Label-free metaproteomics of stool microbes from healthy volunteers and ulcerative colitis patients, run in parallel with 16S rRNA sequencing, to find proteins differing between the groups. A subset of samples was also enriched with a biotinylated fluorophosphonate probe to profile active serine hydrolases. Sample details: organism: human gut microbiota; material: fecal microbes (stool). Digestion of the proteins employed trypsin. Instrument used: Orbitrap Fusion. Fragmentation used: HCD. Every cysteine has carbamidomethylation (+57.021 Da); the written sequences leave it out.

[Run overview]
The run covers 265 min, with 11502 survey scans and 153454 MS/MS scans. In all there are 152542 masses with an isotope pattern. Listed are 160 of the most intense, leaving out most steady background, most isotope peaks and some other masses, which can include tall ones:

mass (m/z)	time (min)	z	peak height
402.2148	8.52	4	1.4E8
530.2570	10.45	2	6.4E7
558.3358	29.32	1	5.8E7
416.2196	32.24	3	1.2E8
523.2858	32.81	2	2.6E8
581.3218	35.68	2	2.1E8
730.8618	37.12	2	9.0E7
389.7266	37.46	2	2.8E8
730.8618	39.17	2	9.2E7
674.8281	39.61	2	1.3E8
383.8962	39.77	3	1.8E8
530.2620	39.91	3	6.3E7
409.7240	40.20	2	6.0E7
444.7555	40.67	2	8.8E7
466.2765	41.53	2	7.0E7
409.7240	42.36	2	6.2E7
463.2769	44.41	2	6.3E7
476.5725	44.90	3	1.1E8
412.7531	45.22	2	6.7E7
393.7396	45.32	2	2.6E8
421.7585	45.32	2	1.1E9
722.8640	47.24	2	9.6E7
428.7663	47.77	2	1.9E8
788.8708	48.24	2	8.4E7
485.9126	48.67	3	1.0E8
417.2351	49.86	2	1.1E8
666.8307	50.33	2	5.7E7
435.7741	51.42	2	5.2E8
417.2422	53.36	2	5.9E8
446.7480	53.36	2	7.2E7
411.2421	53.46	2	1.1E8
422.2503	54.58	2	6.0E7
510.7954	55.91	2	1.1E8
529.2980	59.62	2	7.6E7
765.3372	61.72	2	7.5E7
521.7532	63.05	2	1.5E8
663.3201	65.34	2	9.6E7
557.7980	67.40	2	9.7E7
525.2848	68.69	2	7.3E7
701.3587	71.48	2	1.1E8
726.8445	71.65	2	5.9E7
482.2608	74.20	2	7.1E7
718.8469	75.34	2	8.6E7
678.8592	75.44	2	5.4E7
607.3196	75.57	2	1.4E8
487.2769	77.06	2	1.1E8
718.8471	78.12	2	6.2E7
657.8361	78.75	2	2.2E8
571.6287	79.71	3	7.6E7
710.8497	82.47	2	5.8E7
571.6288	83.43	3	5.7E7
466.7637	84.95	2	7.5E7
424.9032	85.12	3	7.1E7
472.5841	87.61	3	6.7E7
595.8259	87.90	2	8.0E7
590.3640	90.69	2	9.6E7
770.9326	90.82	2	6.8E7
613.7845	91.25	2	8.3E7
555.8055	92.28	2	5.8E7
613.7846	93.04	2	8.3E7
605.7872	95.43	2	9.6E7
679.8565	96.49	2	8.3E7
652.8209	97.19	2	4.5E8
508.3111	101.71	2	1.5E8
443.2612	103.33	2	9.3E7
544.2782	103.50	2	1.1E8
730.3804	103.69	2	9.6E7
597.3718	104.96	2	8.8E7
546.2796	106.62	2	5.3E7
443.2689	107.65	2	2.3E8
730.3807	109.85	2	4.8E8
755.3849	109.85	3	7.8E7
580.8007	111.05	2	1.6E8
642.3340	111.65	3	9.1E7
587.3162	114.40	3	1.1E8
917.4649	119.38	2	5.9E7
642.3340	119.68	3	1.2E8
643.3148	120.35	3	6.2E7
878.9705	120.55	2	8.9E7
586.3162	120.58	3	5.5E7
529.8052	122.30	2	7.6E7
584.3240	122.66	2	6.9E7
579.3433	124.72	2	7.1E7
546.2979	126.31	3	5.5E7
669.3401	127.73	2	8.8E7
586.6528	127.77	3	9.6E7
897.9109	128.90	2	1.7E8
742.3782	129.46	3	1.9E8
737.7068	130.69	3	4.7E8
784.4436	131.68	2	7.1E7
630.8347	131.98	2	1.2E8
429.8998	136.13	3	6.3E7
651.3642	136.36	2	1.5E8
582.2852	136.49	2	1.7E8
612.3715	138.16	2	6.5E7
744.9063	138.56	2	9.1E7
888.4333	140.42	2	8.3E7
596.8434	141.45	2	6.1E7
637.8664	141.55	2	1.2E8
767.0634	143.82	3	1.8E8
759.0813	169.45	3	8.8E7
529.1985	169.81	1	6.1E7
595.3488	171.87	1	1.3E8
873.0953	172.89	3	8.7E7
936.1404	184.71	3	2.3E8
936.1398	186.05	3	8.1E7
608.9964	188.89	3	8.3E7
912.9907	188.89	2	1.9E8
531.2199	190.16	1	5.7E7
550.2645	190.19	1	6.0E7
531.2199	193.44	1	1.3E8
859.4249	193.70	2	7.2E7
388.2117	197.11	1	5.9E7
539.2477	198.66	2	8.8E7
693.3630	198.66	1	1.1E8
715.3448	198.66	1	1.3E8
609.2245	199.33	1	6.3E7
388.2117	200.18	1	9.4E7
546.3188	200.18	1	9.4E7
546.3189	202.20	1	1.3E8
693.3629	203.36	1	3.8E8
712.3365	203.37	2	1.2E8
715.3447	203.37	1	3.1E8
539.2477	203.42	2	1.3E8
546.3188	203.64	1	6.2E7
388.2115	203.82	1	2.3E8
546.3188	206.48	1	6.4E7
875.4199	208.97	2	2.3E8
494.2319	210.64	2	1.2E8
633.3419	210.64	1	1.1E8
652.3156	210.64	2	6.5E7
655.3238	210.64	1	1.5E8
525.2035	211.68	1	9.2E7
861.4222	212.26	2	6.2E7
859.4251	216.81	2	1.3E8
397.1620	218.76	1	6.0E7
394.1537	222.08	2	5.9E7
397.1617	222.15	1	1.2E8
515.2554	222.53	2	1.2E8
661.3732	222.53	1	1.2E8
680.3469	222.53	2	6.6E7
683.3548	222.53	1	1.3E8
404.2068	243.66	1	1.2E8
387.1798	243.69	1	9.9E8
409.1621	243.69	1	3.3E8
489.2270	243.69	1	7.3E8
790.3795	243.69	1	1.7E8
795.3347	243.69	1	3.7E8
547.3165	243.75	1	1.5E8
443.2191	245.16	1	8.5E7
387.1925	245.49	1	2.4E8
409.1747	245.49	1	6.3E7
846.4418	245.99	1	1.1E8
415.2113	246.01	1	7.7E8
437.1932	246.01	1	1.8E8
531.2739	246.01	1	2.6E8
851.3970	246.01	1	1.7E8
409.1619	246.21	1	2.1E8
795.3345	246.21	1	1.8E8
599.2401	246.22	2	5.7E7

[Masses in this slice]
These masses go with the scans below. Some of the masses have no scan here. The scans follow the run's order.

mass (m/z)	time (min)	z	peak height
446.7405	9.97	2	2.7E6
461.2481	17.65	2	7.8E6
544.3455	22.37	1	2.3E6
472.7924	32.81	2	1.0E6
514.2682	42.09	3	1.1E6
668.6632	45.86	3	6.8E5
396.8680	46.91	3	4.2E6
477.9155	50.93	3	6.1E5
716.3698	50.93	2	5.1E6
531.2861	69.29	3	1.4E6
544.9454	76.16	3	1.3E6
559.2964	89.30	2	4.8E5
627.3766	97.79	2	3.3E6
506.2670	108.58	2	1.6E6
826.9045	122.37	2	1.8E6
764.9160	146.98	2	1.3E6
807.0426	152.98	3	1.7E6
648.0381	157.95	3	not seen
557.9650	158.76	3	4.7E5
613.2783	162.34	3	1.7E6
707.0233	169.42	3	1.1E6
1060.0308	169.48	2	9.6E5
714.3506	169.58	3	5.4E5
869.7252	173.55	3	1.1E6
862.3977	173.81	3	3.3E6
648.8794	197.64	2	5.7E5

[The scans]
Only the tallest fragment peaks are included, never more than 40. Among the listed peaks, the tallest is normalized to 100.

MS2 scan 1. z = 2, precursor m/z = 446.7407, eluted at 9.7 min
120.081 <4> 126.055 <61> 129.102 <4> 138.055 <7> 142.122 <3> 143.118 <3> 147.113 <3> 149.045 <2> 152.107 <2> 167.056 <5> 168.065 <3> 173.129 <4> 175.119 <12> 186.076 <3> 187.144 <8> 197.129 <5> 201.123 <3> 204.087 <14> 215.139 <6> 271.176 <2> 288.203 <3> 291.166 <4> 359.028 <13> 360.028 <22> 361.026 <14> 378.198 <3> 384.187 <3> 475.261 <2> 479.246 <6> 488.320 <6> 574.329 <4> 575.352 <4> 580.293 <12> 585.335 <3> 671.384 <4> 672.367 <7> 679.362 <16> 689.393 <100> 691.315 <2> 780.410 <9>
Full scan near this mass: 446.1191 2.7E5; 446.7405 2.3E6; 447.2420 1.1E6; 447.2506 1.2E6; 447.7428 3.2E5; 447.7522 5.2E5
What each peak is: 129.102 y1-H2O, 147.113 y1, 291.166 y3, 378.198 y4, 479.246 y5, 580.293 y6
Peptide matches:
- KPSTTSSGK (good)
- MASNSLLR via the M+1 peak (speculative)
Different peptides fit this precursor.

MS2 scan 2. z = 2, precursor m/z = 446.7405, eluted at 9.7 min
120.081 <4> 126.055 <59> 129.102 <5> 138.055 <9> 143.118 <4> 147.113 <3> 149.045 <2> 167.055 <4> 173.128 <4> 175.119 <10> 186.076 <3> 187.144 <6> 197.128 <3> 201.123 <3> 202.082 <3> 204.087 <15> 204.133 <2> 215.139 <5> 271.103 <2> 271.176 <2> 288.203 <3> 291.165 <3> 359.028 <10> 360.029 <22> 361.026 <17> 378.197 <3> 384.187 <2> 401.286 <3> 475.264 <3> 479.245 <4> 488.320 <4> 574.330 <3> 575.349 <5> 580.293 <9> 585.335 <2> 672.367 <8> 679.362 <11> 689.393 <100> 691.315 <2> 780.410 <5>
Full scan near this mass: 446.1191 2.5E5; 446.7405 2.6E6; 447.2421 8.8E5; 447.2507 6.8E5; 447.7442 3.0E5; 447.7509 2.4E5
Same precursor as scan 1 and at about the same time. Shared peaks include scan 1's y1, y3, y4, y5 and y6.
What each peak is: 129.102 y1-H2O, 147.113 y1, 204.133 y2, 291.165 y3, 378.197 y4, 479.245 y5, 580.293 y6
Peptide matches:
- KPSTTSSGK (good)

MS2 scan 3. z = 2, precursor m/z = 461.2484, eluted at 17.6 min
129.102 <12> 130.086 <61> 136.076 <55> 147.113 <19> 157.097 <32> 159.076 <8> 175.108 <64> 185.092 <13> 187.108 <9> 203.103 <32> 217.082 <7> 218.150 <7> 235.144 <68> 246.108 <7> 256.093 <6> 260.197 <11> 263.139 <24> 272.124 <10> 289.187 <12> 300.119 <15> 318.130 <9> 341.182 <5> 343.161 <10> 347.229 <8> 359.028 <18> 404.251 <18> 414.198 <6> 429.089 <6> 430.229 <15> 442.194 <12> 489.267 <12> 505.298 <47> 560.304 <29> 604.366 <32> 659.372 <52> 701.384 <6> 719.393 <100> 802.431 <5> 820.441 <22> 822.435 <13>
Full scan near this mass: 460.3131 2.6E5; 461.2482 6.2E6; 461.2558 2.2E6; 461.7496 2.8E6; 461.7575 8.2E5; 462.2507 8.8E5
What each peak is: 129.102 y1-H2O, 130.086 y1-NH3, 147.113 y1, 159.076 TG internal, 175.108 a2, 185.092 b2-H2O, 203.103 b2, 217.082 TD internal, 246.108 TGS internal, 260.197 y2, 300.119 b3-H2O, 318.130 b3, 347.229 y3, 404.251 y4, 505.298 y5, 604.366 y6, 701.384 y7-H2O, 719.393 y7, 802.431 y8-H2O, 820.441 y8
Peptide matches:
- TTDVTGSIK (firm)

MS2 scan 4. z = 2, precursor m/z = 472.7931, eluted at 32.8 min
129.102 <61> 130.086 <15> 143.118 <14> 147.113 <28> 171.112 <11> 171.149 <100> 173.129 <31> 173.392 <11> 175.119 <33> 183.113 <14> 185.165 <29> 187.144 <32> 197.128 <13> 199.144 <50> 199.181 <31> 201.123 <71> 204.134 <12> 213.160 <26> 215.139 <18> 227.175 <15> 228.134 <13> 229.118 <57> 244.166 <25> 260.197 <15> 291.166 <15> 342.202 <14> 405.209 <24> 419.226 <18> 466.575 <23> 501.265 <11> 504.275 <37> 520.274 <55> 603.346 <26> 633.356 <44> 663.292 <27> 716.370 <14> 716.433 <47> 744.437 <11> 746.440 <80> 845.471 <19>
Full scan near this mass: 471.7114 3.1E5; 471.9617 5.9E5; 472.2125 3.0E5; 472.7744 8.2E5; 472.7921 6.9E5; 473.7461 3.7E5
What each peak is: 129.102 y1-H2O, 130.086 y1-NH3, 147.113 y1, 171.149 a2, 199.144 b2, 201.123 y2-NH3, 419.226 y5, 520.274 y6, 633.356 y7, 746.440 y8
Peptide matches:
- VVILTGSGAK (firm)

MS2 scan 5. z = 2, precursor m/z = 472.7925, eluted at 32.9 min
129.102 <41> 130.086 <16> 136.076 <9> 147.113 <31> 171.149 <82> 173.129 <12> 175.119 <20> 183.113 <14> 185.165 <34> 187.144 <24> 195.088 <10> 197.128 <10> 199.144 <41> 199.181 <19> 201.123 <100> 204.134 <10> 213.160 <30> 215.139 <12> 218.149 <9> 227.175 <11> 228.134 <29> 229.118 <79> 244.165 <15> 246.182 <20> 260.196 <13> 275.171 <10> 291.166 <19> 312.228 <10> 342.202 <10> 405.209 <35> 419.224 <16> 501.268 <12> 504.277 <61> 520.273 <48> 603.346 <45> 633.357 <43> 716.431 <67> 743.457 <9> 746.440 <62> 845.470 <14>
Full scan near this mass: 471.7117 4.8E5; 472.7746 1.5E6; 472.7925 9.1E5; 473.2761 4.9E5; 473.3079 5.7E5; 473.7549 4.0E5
The same precursor as scan 4 and at about the same time. Shared peaks include that scan's b2, y1, y5, y6, y7 and y8.
What each peak is: 129.102 y1-H2O, 130.086 y1-NH3, 147.113 y1, 171.149 a2, 185.165 VI-CO internal, 187.144 LT-CO internal, 197.128 LT-H2O internal, 199.144 b2, 199.181 IL-CO internal, 201.123 y2-NH3, 213.160 VI internal, 215.139 LT internal, 218.149 y2, 227.175 IL internal, 275.171 y3, 312.228 b3, 419.224 y5, 520.273 y6, 633.357 y7, 746.440 y8
Peptide matches:
- VVILTGSGAK (firm)

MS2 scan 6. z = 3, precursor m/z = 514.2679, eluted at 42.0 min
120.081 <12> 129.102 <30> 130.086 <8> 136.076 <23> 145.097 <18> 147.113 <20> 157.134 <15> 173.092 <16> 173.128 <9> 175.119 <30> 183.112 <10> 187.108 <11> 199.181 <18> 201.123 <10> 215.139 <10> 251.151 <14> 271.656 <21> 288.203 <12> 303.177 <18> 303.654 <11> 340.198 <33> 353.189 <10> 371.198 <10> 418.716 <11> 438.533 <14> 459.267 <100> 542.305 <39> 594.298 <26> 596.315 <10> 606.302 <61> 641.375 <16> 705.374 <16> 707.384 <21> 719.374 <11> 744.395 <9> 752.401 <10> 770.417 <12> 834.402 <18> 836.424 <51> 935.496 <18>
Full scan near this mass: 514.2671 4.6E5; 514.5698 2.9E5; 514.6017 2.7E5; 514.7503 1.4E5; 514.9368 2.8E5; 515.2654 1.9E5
What each peak is: 145.097 a2, 173.092 b2, 175.119 y1, 251.151 LH internal, 271.656 y5-CH4SO^2, 303.177 y2, 303.654 y5^2, 353.189 y6^2, 418.716 b8^2, 459.267 y4, 542.305 y5-CH4SO, 594.298 b6, 606.302 y5, 641.375 y6-CH4SO, 705.374 y6, 707.384 b7, 770.417 y7-CH4SO, 836.424 b8, 935.496 b9
Peptide matches:
- TALHNGIEVM[+15.9949]GVQR (firm)

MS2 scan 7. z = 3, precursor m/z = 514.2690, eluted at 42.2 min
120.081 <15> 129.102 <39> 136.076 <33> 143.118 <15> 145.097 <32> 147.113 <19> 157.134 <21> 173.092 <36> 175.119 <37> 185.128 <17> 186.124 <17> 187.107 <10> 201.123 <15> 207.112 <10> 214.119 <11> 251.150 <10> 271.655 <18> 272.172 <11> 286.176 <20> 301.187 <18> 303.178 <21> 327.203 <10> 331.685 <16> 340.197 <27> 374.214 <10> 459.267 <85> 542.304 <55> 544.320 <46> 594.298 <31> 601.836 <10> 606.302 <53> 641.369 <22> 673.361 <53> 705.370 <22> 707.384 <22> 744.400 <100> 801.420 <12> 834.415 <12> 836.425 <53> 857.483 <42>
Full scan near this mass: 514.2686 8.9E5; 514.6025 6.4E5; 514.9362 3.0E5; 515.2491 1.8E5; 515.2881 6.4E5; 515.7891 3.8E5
Same precursor as scan 6 and at about the same time. The peaks in common include that scan's b6, b7, b8, y1, y2, y4, y5 and y6.
What each peak is: 145.097 a2, 173.092 b2, 175.119 y1, 286.176 b3, 303.178 y2, 459.267 y4, 542.304 y5-CH4SO, 594.298 b6, 606.302 y5, 641.369 y6-CH4SO, 705.370 y6, 707.384 b7, 834.415 y7, 836.425 b8
Peptide matches:
- TALHNGIEVM[+15.9949]GVQR (firm)

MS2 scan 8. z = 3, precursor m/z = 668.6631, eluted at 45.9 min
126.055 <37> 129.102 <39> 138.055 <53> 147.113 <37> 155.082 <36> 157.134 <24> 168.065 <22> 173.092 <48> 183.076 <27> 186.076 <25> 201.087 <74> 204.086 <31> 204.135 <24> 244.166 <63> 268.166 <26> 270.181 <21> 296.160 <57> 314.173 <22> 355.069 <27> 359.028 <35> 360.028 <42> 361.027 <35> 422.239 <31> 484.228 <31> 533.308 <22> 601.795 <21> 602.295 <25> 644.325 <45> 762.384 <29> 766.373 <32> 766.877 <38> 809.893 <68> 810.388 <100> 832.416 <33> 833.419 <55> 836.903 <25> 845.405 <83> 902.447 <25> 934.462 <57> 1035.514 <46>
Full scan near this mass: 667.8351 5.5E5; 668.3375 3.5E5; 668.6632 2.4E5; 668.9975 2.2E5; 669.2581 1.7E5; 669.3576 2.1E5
What each peak is: 129.102 y1-H2O, 147.113 y1, 173.092 a2, 183.076 b2-H2O, 201.087 b2, 244.166 y2, 296.160 b3-H2O, 314.173 b3, 601.795 y11^2, 602.295 y11^2 isotope, 766.373 y14^2, 766.877 y14^2 isotope, 809.893 y15^2, 810.388 y15^2 isotope, 836.903 y16-NH3^2, 845.405 y16^2
Peptide matches:
- EALASTEVHGSGKDEFTPK via the M+1 peak (good)

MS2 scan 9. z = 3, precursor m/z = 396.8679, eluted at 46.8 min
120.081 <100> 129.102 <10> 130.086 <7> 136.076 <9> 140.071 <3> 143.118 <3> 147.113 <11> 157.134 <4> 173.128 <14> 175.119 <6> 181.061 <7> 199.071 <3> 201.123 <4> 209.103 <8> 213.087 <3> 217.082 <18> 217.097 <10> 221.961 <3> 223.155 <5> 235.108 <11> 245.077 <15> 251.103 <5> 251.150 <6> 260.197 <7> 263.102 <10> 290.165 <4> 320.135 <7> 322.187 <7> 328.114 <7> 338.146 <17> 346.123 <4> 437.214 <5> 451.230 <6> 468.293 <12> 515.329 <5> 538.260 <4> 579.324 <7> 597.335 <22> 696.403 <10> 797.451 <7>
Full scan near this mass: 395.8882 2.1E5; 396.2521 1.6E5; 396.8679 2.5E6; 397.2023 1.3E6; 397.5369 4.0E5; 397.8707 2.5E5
What each peak is: 120.081 imm(F), 129.102 y1-H2O, 130.086 y1-NH3, 147.113 y1, 173.128 TV-CO internal, 201.123 TV internal, 209.103 AH internal, 217.082 DE-CO internal, 223.155 HI-CO internal, 235.108 a2, 245.077 DE internal, 251.150 HI internal, 260.197 y2, 263.102 b2, 290.165 y5-H2O^2, 320.135 EAH-H2O internal, 322.187 AHI internal, 328.114 DET-H2O internal, 338.146 EAH internal, 346.123 DET internal, 437.214 VEAH internal, 451.230 EAHI internal, 468.293 y4, 579.324 y5-H2O, 597.335 y5, 696.403 y6, 797.451 y7
Peptide matches:
- FDETVEAHIK (firm)

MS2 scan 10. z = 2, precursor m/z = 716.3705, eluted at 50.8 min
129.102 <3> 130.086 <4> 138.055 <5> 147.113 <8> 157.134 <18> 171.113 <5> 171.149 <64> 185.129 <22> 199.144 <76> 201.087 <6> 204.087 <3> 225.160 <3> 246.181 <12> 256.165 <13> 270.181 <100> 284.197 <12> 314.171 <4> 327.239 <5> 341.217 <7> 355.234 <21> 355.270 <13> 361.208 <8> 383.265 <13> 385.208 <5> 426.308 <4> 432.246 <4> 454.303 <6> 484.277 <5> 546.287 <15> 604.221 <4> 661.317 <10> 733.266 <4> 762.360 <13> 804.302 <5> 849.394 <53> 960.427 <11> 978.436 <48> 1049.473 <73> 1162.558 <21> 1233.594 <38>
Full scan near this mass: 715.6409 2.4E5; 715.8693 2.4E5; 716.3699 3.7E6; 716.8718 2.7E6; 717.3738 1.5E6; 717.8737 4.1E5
What each peak is: 129.102 y1-H2O, 130.086 y1-NH3, 147.113 y1, 157.134 AL-CO internal, 171.113 VA internal, 171.149 a2, 185.129 AL internal, 199.144 b2, 201.087 AE internal, 246.181 y2, 256.165 ALA internal, 270.181 b3, 284.197 VAL internal, 314.171 LAE internal, 355.234 VALA internal, 355.270 a4, 361.208 y3, 383.265 b4, 385.208 ALAE internal, 426.308 a5, 432.246 y4, 454.303 b5, 546.287 y5, 661.317 y6, 762.360 y7, 849.394 y8, 960.427 y9-H2O, 978.436 y9, 1049.473 y10, 1162.558 y11, 1233.594 y12
Peptide matches:
- VVALAESTDNADVK (firm)

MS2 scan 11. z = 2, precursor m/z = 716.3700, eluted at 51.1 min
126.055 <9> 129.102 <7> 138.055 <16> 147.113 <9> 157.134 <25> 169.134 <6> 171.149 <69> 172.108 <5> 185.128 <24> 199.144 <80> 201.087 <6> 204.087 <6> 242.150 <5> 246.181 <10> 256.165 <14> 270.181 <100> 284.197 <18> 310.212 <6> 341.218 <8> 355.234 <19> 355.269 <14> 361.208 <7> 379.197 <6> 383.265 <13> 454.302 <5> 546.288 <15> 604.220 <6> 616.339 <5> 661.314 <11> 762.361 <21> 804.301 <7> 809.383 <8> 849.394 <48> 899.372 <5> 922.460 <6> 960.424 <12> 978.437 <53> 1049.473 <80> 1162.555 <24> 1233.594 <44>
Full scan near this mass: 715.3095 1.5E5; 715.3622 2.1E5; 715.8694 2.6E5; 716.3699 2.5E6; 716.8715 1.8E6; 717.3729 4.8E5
The same precursor as scan 10 and at about the same time. Shared peaks include that scan's y5, y6, y7, y8, y9, y10, y11 and y12.
What each peak is: 129.102 y1-H2O, 147.113 y1, 157.134 AL-CO internal, 171.149 a2, 185.128 AL internal, 199.144 b2, 201.087 AE internal, 246.181 y2, 256.165 ALA internal, 270.181 b3, 284.197 VAL internal, 355.234 VALA internal, 355.269 a4, 361.208 y3, 383.265 b4, 454.302 b5, 546.288 y5, 661.314 y6, 762.361 y7, 849.394 y8, 960.424 y9-H2O, 978.437 y9, 1049.473 y10, 1162.555 y11, 1233.594 y12
Peptide matches:
- VVALAESTDNADVK (firm)

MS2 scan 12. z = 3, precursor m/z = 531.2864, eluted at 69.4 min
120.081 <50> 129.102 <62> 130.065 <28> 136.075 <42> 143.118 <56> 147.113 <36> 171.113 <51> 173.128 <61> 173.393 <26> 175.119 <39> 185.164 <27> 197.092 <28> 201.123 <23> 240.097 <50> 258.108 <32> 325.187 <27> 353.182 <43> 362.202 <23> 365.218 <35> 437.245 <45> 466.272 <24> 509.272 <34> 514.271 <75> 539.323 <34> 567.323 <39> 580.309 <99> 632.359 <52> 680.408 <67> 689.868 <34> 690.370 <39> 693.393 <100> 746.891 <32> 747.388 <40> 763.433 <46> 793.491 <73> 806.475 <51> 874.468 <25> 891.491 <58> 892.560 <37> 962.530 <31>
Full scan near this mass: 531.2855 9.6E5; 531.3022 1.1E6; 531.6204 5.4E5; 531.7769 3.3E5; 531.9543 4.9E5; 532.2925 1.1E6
What each peak is: 136.075 imm(Y), 175.119 y1, 197.092 b2-NH3, 466.272 y3, 539.323 y9^2, 567.323 y4, 632.359 y11^2, 680.408 y5, 689.868 y12^2, 690.370 y12^2 isotope, 746.891 y13^2, 747.388 y13^2 isotope, 793.491 y6, 892.560 y7
Peptide matches:
- VNDGEGQVLLTYKR (firm)
Likely co-fragmented peptide: VAQDAVIAFK (2+), giving 147.113 y1, 171.113 b2, 365.218 y3, 763.433 y7, 891.491 y8, 962.530 y9

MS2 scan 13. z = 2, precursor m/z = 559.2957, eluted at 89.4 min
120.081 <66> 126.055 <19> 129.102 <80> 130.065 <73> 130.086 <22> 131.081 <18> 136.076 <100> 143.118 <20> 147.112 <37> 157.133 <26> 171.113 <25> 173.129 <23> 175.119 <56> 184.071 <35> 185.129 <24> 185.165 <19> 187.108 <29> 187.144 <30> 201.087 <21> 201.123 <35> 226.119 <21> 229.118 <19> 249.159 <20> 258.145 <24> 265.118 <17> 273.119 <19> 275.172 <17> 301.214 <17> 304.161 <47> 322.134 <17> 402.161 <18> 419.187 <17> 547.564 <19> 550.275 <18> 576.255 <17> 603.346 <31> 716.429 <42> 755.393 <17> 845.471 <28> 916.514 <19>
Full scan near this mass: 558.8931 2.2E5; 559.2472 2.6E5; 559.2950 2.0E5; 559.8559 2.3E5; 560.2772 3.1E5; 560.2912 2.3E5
What each peak is: 129.102 y1-H2O, 130.086 y1-NH3, 147.112 y1, 184.071 b2-H2O, 201.123 y2-NH3, 258.145 y3-NH3, 273.119 b3, 275.172 y3, 402.161 b4, 603.346 y6, 716.429 y7, 845.471 y8, 916.514 y9
Peptide matches:
- [+43.0058]-SAAELSQIGAK (good)

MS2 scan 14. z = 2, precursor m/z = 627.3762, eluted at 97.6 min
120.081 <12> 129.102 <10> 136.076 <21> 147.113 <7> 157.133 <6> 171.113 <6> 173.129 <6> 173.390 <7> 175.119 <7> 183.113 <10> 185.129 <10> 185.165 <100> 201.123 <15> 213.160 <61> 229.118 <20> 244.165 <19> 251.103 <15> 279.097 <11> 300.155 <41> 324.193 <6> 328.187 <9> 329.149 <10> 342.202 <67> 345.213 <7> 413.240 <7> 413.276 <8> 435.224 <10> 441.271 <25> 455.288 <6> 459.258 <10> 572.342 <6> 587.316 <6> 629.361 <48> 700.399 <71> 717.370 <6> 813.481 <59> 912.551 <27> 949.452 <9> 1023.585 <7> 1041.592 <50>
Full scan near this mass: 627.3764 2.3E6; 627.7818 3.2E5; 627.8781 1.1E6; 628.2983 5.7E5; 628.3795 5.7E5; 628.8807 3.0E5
What each peak is: 129.102 y1-H2O, 147.113 y1, 157.133 IA-CO internal, 171.113 GI internal, 185.129 IA internal, 185.165 a2, 201.123 VE-CO internal, 213.160 b2, 229.118 VE internal, 244.165 y2, 324.193 b3-H2O, 328.187 y3-NH3, 342.202 b3, 345.213 y3, 413.240 EVIA internal, 413.276 a4, 441.271 b4, 459.258 y4, 572.342 y5, 629.361 y6, 700.399 y7, 813.481 y8, 912.551 y9, 1023.585 y10-H2O, 1041.592 y10
Peptide matches:
- LVEVIAGINTPK (firm)

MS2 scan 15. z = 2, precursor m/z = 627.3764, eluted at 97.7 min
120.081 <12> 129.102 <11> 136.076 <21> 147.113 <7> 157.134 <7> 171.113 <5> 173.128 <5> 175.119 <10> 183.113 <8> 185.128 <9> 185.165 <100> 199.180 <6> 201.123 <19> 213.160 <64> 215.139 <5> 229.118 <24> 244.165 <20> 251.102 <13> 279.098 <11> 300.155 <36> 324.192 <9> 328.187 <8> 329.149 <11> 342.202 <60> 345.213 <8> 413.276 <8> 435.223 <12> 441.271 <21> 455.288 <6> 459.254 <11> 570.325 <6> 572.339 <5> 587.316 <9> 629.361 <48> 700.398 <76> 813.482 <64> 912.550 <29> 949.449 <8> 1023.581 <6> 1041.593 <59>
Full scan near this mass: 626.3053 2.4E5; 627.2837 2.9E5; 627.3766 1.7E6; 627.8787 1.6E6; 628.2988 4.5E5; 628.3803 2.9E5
The same precursor as scan 14 and at about the same time. Shared peaks include that scan's y3, y4, y5, y6, y7, y8, y9 and y10.
What each peak is: 129.102 y1-H2O, 147.113 y1, 157.134 IA-CO internal, 171.113 GI internal, 185.128 IA internal, 185.165 a2, 201.123 VE-CO internal, 213.160 b2, 229.118 VE internal, 244.165 y2, 324.192 b3-H2O, 328.187 y3-NH3, 342.202 b3, 345.213 y3, 413.276 a4, 441.271 b4, 459.254 y4, 572.339 y5, 629.361 y6, 700.398 y7, 813.482 y8, 912.550 y9, 1023.581 y10-H2O, 1041.593 y10
Peptide matches:
- LVEVIAGINTPK (firm)

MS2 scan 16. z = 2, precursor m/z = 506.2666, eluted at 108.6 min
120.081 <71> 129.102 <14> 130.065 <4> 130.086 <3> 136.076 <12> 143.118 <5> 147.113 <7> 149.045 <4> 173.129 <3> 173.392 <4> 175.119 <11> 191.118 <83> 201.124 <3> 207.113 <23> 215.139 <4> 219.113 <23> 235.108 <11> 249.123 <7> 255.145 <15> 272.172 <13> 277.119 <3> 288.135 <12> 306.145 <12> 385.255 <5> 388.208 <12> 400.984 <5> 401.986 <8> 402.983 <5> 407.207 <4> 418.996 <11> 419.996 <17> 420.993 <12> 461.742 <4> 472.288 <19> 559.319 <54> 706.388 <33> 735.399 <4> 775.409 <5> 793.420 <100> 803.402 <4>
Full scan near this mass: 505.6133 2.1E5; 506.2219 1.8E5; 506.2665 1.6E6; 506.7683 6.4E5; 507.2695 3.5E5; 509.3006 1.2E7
What each peak is: 120.081 imm(F), 173.129 SL-CO internal, 175.119 y1, 191.118 a2, 201.124 SL internal, 207.113 FS-CO internal, 219.113 b2, 235.108 FS internal, 255.145 y2-NH3, 272.172 y2, 288.135 b3-H2O, 306.145 b3, 385.255 y3, 388.208 y7-H2O^2, 461.742 y8-H2O^2, 472.288 y4, 559.319 y5, 706.388 y6, 775.409 y7-H2O, 793.420 y7
Peptide matches:
- AFSFSSLPR (firm)

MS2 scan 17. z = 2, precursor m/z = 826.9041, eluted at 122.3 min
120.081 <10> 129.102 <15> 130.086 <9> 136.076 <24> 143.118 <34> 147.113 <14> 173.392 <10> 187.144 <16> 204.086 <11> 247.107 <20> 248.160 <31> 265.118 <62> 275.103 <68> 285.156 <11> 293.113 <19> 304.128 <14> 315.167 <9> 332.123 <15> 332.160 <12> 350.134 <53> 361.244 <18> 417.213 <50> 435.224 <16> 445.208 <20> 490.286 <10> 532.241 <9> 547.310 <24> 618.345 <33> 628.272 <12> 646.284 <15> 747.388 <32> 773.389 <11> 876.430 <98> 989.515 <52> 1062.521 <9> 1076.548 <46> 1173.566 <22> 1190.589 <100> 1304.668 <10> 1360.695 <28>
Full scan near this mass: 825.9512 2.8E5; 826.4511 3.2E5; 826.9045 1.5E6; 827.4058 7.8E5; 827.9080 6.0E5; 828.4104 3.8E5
What each peak is: 129.102 y1-H2O, 130.086 y1-NH3, 136.076 imm(Y), 147.113 y1, 248.160 y2, 265.118 a2, 275.103 b2-H2O, 285.156 GIN internal, 293.113 b2, 315.167 INS internal, 332.123 b3-H2O, 350.134 b3, 361.244 y3, 445.208 b4-H2O, 490.286 y4, 547.310 y5, 618.345 y6, 646.284 b6-H2O, 747.388 y7, 876.430 y8, 989.515 y9, 1076.548 y10, 1173.566 y11-NH3, 1190.589 y11, 1360.695 y13
Peptide matches:
- EYGINSIEEAGEITK (firm)

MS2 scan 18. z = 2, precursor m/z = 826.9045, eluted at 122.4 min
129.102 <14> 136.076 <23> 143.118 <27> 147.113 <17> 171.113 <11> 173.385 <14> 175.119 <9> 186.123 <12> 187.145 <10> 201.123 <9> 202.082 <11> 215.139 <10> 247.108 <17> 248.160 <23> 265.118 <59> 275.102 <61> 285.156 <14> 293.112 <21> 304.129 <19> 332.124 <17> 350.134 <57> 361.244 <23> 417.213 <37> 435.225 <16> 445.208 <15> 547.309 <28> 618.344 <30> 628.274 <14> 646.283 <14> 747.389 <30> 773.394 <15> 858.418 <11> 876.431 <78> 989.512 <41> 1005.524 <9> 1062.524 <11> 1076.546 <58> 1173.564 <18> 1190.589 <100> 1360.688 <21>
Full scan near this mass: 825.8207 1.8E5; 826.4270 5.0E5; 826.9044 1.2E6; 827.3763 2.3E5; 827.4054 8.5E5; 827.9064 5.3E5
Same precursor as scan 17 and at about the same time. The peaks in common include scan 17's y5, y6, y7, y8, y9, y10, y11 and y13.
What each peak is: 129.102 y1-H2O, 136.076 imm(Y), 143.118 GI-CO internal, 147.113 y1, 171.113 GI internal, 187.145 IT-CO internal, 201.123 SI internal, 202.082 NS internal, 215.139 IT internal, 248.160 y2, 265.118 a2, 275.102 b2-H2O, 285.156 GIN internal, 293.112 b2, 332.124 b3-H2O, 350.134 b3, 361.244 y3, 445.208 b4-H2O, 547.309 y5, 618.344 y6, 646.283 b6-H2O, 747.389 y7, 858.418 y8-H2O, 876.431 y8, 989.512 y9, 1076.546 y10, 1173.564 y11-NH3, 1190.589 y11, 1360.688 y13
Peptide matches:
- EYGINSIEEAGEITK (firm)

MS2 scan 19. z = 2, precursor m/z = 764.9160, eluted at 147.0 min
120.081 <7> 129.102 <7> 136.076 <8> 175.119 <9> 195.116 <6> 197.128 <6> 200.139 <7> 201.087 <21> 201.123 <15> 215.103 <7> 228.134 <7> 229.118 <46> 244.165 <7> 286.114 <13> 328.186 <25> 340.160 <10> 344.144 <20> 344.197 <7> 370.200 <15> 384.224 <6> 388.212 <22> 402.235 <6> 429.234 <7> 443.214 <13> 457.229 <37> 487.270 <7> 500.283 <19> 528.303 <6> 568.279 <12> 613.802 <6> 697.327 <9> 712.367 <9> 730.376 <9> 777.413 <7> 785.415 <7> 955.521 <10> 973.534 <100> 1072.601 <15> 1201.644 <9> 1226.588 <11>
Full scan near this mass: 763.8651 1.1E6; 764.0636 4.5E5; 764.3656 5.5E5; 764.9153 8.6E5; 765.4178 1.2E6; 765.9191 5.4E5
What each peak is: 120.081 imm(F), 129.102 y1-H2O, 197.128 VP internal, 201.123 a2, 215.103 DV internal, 229.118 b2, 244.165 y2, 328.186 b3, 344.144 DVE internal, 344.197 PVF internal, 384.224 y4-H2O, 402.235 y4, 429.234 a4, 443.214 DVEV internal, 457.229 b4, 487.270 y9^2, 777.413 y7, 955.521 y9-H2O, 973.534 y9, 1072.601 y10, 1201.644 y11
Peptide matches:
- IDVEVPVFVEGTPK (firm)

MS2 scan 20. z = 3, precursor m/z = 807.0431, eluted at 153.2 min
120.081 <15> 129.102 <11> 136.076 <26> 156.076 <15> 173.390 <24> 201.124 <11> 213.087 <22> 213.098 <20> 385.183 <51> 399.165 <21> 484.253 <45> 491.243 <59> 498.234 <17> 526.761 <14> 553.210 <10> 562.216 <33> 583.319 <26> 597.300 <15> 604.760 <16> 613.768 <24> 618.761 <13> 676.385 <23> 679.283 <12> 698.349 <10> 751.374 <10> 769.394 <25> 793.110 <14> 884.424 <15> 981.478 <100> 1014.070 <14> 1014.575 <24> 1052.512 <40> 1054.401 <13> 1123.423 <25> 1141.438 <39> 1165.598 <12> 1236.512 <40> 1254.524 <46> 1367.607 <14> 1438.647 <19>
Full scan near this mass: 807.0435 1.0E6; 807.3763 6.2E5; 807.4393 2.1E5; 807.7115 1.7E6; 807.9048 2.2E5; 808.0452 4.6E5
What each peak is: 120.081 imm(F), 136.076 imm(Y), 156.076 y1, 201.124 SL internal, 213.087 PD internal, 213.098 y2, 385.183 y4, 399.165 PDW internal, 484.253 y5, 491.243 y9^2, 498.234 PDWV internal, 526.761 y10^2, 562.216 b11-H2O^2, 583.319 y6, 597.300 PDWVV internal, 618.761 b12-H2O^2, 679.283 b6, 698.349 PDWVVT internal, 769.394 y7, 884.424 y8, 981.478 y9, 1052.512 y10, 1054.401 b10, 1123.423 b11-H2O, 1141.438 b11, 1165.598 y11, 1236.512 b12-H2O, 1254.524 b12, 1367.607 b13, 1438.647 b14
Peptide matches:
- SGSFYHTCGGSLIAPDWVVTAGH (firm)

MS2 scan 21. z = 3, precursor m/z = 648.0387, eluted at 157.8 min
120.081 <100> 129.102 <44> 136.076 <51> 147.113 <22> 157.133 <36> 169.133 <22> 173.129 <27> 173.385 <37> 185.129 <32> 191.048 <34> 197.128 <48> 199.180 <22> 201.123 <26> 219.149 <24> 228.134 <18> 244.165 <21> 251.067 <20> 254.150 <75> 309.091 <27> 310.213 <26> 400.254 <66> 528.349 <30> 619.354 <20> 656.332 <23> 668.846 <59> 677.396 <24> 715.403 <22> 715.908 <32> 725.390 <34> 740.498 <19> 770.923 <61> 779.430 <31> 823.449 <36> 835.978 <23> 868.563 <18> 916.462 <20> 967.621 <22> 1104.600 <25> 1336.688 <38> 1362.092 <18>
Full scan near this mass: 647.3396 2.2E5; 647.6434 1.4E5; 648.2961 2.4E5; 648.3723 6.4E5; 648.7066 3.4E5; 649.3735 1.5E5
What each peak is: 120.081 imm(F), 129.102 y1-H2O, 147.113 y1, 244.165 a3, 254.150 b3-H2O, 400.254 y4, 528.349 y5, 715.403 y13^2, 715.908 y13^2 isotope, 740.498 y7, 770.923 y14-NH3^2, 779.430 y14^2, 835.978 y15^2, 868.563 y8, 967.621 y9
Peptide matches:
- ASLLQGFEEVQLVKPVGK (firm)

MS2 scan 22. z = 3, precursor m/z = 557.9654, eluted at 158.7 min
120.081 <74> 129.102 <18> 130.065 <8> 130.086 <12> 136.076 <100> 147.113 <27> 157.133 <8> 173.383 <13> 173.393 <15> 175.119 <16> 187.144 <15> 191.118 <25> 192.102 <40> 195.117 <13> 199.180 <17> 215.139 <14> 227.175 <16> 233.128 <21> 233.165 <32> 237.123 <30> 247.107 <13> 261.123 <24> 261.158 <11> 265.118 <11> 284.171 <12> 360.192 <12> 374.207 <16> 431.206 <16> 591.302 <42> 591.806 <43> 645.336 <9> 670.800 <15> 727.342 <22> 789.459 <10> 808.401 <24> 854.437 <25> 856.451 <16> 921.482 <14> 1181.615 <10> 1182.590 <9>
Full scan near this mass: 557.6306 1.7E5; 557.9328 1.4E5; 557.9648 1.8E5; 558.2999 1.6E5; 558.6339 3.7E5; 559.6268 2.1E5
What each peak is: 129.102 y1-H2O, 130.086 y1-NH3, 136.076 imm(Y), 147.113 y1, 237.123 a2, 247.107 b2-H2O, 265.118 b2, 284.171 y2, 360.192 b3-H2O, 374.207 LPY internal, 431.206 y3, 591.302 y9^2, 591.806 y9^2 isotope, 645.336 y5, 808.401 y6, 921.482 y7
Peptide matches:
- YTLLPYLYTLM[+15.9949]HK (firm)

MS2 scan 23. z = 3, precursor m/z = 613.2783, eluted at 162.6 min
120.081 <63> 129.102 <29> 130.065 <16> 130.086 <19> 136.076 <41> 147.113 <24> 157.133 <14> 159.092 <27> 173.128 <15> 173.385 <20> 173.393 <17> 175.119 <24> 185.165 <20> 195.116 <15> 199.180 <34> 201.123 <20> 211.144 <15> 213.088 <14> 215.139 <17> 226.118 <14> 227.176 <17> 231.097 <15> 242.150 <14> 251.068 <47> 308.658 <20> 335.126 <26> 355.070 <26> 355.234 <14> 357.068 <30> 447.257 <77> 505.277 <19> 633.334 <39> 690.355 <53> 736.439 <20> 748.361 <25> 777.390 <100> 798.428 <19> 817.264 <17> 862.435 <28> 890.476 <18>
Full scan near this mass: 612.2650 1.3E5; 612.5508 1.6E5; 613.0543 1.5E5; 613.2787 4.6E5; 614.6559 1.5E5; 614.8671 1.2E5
What each peak is: none made
Peptide matches: no peptide assigned

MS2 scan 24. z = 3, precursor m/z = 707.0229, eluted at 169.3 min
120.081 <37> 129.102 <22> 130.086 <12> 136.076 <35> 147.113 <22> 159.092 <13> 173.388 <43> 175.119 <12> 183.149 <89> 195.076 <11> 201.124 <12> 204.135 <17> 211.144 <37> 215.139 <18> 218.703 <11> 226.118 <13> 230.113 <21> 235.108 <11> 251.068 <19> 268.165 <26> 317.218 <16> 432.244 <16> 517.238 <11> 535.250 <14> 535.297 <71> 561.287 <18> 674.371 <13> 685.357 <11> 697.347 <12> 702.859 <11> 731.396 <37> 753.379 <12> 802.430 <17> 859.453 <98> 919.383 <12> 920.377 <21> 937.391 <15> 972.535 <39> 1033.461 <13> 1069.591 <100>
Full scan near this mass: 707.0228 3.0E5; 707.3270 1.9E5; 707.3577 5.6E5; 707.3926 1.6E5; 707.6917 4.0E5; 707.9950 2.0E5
What each peak is: 120.081 imm(F), 129.102 y1-H2O, 130.086 y1-NH3, 147.113 y1, 183.149 LP-CO internal, 204.135 y2, 211.144 LP internal, 230.113 b2, 235.108 FS internal, 268.165 GLP internal, 317.218 y3, 432.244 y4, 517.238 b5-H2O, 535.250 b5, 535.297 y11^2, 561.287 y5, 674.371 y6, 731.396 y7, 802.430 y8, 859.453 y9, 919.383 b9-H2O, 937.391 b9, 972.535 y10, 1069.591 y11
Peptide matches:
- TQSAFSEEGLPIGAGLEDLGK (firm)

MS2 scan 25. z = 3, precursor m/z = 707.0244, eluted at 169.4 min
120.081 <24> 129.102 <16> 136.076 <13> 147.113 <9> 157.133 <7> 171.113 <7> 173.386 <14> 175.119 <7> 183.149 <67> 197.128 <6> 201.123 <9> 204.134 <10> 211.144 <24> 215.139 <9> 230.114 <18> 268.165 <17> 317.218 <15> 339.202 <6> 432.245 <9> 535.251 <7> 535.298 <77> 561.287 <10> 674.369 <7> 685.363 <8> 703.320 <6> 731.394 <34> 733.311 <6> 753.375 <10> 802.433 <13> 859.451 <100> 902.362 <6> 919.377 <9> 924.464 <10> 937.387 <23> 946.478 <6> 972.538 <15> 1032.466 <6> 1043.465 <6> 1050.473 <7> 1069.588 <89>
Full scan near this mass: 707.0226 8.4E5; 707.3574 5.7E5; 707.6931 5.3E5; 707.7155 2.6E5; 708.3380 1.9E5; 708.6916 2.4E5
Same precursor as scan 24 and at about the same time. Shared peaks include scan 24's y5, y6, y7, y8, y9, y10, y11 and y11^2.
What each peak is: 120.081 imm(F), 129.102 y1-H2O, 147.113 y1, 171.113 GL internal, 183.149 LP-CO internal, 204.134 y2, 211.144 LP internal, 230.114 b2, 268.165 GLP internal, 317.218 y3, 339.202 PIGA internal, 432.245 y4, 535.251 b5, 535.298 y11^2, 561.287 y5, 674.369 y6, 731.394 y7, 733.311 b7-H2O, 802.433 y8, 859.451 y9, 919.377 b9-H2O, 937.387 b9, 972.538 y10, 1032.466 b10-H2O, 1050.473 b10, 1069.588 y11
Peptide matches:
- TQSAFSEEGLPIGAGLEDLGK (firm)

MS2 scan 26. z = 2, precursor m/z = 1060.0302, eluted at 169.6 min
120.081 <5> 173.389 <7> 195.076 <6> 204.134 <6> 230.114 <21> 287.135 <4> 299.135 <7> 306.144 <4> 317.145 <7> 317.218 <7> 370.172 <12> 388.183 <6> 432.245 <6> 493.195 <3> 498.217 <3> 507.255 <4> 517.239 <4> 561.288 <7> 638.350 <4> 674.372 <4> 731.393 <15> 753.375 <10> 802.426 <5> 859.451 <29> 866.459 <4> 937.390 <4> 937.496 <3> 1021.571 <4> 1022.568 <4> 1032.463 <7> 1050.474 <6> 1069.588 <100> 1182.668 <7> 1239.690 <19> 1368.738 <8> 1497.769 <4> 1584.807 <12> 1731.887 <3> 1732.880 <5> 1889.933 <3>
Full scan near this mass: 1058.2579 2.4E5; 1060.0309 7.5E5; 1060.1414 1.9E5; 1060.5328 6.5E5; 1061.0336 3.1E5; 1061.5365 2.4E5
The same neutral mass as scan 24, at another charge and at about the same time. Recurring here: that scan's y3, y4, y5, y6, y7, y8, y9 and y11.
What each peak is: 120.081 imm(F), 204.134 y2, 230.114 b2, 287.135 QSA internal, 299.135 b3-H2O, 306.144 SAF internal, 317.145 b3, 317.218 y3, 370.172 b4-H2O, 388.183 b4, 432.245 y4, 493.195 FSEE internal, 517.239 b5-H2O, 561.288 y5, 674.372 y6, 731.393 y7, 802.426 y8, 859.451 y9, 937.390 b9, 1032.463 b10-H2O, 1050.474 b10, 1069.588 y11, 1182.668 y12, 1239.690 y13, 1368.738 y14, 1497.769 y15, 1584.807 y16, 1731.887 y17, 1732.880 y17 isotope, 1889.933 y19
Peptide matches:
- TQSAFSEEGLPIGAGLEDLGK (firm)

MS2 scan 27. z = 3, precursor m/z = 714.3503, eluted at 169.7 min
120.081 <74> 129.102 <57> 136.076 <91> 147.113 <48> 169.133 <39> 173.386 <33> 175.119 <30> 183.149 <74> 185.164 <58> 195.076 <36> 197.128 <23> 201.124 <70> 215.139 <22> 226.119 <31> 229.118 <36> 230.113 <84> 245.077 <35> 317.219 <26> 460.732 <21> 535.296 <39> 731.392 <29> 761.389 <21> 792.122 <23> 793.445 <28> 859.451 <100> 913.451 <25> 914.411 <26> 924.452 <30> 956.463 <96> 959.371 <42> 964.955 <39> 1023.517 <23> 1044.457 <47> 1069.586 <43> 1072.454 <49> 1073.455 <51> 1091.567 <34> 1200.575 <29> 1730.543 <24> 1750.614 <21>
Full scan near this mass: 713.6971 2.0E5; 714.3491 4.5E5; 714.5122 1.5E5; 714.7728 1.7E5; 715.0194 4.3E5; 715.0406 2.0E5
What each peak is: 120.081 imm(F), 129.102 y1-H2O, 147.113 y1, 230.113 b2, 317.219 y3, 535.296 y11^2, 731.392 y7, 859.451 y9, 956.463 y19^2, 959.371 b9, 1044.457 a10, 1069.586 y11, 1072.454 b10, 1073.455 b10 isotope
Peptide matches:
- TQSAFSEEGLPIGAGLEDLGK with a sodium ion in place of a proton (+21.982 Da) (unlocalised) (tentative)

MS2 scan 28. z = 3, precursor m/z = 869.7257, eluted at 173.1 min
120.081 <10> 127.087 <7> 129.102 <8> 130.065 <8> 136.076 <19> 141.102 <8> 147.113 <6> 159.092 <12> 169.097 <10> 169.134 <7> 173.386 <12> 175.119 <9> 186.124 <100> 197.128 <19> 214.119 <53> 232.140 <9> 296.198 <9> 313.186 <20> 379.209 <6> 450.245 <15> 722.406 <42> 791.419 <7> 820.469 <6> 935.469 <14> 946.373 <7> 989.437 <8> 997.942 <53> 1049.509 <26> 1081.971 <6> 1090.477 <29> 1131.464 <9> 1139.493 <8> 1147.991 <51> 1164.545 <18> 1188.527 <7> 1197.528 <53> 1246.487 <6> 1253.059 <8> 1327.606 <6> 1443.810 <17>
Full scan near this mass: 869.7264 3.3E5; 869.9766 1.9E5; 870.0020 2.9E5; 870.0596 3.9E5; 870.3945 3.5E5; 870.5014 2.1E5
What each peak is: none made
Peptide matches: no peptide assigned

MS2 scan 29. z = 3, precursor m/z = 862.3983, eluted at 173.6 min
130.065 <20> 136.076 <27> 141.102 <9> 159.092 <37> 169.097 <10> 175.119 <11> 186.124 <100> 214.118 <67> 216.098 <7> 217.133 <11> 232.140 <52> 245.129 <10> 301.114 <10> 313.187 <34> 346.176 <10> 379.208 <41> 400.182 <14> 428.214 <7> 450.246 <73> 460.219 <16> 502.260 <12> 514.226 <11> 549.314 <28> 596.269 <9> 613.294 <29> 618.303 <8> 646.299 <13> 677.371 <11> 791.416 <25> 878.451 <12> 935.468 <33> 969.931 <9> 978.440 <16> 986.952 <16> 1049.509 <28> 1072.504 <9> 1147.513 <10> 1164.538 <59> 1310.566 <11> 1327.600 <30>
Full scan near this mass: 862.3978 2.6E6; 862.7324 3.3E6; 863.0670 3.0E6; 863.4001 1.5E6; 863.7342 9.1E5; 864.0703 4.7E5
What each peak is: 136.076 imm(Y), 159.092 imm(W), 175.119 y1, 186.124 a2, 214.118 b2, 216.098 TN internal, 217.133 PF-CO internal, 232.140 y2, 245.129 PF internal, 301.114 DGQ internal, 313.187 b3, 346.176 PFT internal, 379.208 y3, 400.182 VDGQ internal, 428.214 b4, 450.246 y4, 460.219 PFTN internal, 549.314 y5, 596.269 b6-NH3, 613.294 b6, 646.299 PFTNW internal, 677.371 y6, 791.416 y7, 878.451 y8, 935.468 y9, 978.440 y17-NH3^2, 986.952 y17^2, 1049.509 y10, 1072.504 b10, 1147.513 y11-NH3, 1164.538 y11, 1310.566 y12-NH3, 1327.600 y12
Peptide matches:
- NVVDGQPFTNWYDNGSNQVAFGR (firm)

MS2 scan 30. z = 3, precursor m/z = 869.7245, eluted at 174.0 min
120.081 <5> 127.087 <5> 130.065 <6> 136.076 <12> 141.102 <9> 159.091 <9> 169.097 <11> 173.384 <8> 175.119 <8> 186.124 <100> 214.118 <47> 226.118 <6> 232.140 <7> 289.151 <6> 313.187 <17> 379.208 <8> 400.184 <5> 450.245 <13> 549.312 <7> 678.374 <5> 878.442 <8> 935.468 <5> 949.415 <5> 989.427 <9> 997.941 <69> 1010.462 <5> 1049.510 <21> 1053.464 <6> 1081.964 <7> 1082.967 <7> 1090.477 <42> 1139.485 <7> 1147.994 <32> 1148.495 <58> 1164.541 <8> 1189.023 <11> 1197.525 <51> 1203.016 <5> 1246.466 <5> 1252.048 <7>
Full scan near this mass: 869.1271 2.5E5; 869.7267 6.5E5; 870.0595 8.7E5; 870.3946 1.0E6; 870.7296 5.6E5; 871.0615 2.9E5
Against scan 29, the neutral mass is about 21.98 Da heavier. Recurring here: that scan's y1, y2, y3, y4, y5, y8, y9 and y10. Shifted by that mass, divided by the ion's charge: that scan's y17^2 to 997.941.
What each peak is: 120.081 imm(F), 136.076 imm(Y), 159.091 imm(W), 175.119 y1, 186.124 a2, 214.118 b2, 226.118 QP internal, 232.140 y2, 313.187 b3, 379.208 y3, 400.184 VDGQ internal, 450.245 y4, 549.312 y5, 878.442 y8, 935.468 y9, 949.415 y16^2, 989.427 y17-NH3^2, 997.941 y17^2, 1049.510 y10, 1053.464 y18-NH3^2, 1081.964 y19-NH3^2, 1090.477 y19^2, 1139.485 y20-NH3^2, 1147.994 y20^2, 1148.495 y20^2 isotope, 1189.023 y21-NH3^2, 1197.525 y21^2
Peptide matches:
- NVVDGQPFTNWYDNGSNQVAFGR + a sodium ion in place of a proton (+21.982 Da) (site open) (good)

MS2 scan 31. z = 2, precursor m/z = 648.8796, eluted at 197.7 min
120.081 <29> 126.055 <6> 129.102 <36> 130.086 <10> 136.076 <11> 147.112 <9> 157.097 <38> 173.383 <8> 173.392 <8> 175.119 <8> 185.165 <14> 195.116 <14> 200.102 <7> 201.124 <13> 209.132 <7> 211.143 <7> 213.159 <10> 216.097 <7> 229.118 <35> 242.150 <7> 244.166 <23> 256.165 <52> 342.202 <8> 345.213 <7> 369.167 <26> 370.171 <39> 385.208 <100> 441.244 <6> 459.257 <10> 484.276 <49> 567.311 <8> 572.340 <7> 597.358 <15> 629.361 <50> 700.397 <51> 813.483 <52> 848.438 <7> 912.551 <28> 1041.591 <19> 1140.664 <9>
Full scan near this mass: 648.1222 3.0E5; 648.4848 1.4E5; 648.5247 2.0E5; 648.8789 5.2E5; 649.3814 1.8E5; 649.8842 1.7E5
Relative to scan 15, this peptide measures about 43.01 Da heavier. Recurring here: that scan's y3, y4, y5, y6, y7, y8, y9 and y10. Shifted by that mass: that scan's b2 to 256.165, b3 to 385.208, b4 to 484.276.
What each peak is: 129.102 a1, 130.086 y1-NH3, 147.112 y1, 157.097 b1, 185.165 VI-CO internal, 201.124 VE-CO internal, 213.159 VI internal, 216.097 NT internal, 229.118 VE internal, 242.150 IAG internal, 244.166 y2, 256.165 b2, 342.202 EVI internal, 345.213 y3, 385.208 b3, 441.244 y4-H2O, 459.257 y4, 484.276 b4, 572.340 y5, 597.358 b5, 629.361 y6, 700.397 y7, 813.483 y8, 912.551 y9, 1041.591 y10, 1140.664 y11
Peptide matches:
- [+43.0058]-LVEVIAGINTPK (good)

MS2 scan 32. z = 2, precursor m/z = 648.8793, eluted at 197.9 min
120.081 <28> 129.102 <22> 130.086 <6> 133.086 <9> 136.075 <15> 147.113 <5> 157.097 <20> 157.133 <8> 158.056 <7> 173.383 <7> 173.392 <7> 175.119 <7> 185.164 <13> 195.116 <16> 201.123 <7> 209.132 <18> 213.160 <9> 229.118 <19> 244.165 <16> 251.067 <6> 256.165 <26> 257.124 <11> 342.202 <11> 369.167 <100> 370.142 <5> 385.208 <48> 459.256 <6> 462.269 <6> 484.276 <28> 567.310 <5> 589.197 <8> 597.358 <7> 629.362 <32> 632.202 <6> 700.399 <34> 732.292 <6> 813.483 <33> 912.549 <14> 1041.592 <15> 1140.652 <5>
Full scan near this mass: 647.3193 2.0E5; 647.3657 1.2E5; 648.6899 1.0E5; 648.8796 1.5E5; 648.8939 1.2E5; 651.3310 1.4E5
Same precursor as scan 31 and at about the same time. Recurring here: scan 31's y2, y4, y6, y7, y8, y9, y10 and y11.
What each peak is: 129.102 a1, 130.086 y1-NH3, 147.113 y1, 157.097 b1, 185.164 VI-CO internal, 201.123 VE-CO internal, 213.160 VI internal, 229.118 VE internal, 244.165 y2, 256.165 b2, 342.202 EVI internal, 385.208 b3, 459.256 y4, 484.276 b4, 597.358 b5, 629.362 y6, 700.399 y7, 813.483 y8, 912.549 y9, 1041.592 y10, 1140.652 y11
Peptide matches:
- [+43.0058]-LVEVIAGINTPK (good)

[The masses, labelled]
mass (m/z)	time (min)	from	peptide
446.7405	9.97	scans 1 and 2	KPSTTSSGK
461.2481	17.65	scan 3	TTDVTGSIK
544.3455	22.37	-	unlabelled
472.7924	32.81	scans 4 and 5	VVILTGSGAK
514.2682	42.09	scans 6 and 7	TALHNGIEVM[+15.9949]GVQR
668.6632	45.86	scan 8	EALASTEVHGSGKDEFTPK via the M+1 peak
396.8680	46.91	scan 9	FDETVEAHIK
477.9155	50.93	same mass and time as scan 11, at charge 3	VVALAESTDNADVK
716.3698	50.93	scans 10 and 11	VVALAESTDNADVK
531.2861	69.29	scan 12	VNDGEGQVLLTYKR
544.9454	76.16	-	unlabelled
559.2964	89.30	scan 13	[+43.0058]-SAAELSQIGAK
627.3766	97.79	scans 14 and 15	LVEVIAGINTPK
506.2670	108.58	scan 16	AFSFSSLPR
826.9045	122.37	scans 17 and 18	EYGINSIEEAGEITK
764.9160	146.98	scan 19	IDVEVPVFVEGTPK
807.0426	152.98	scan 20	SGSFYHTCGGSLIAPDWVVTAGH
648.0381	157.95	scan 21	ASLLQGFEEVQLVKPVGK
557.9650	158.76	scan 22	YTLLPYLYTLM[+15.9949]HK
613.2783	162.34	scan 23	unlabelled
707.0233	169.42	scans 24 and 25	TQSAFSEEGLPIGAGLEDLGK
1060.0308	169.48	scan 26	TQSAFSEEGLPIGAGLEDLGK
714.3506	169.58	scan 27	TQSAFSEEGLPIGAGLEDLGK and a sodium ion in place of a proton (+21.982 Da), position not fixed by the fragments (only a guess)
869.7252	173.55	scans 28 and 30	NVVDGQPFTNWYDNGSNQVAFGR + a sodium ion in place of a proton (+21.982 Da) (site open)
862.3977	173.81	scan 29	NVVDGQPFTNWYDNGSNQVAFGR
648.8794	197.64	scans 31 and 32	[+43.0058]-LVEVIAGINTPK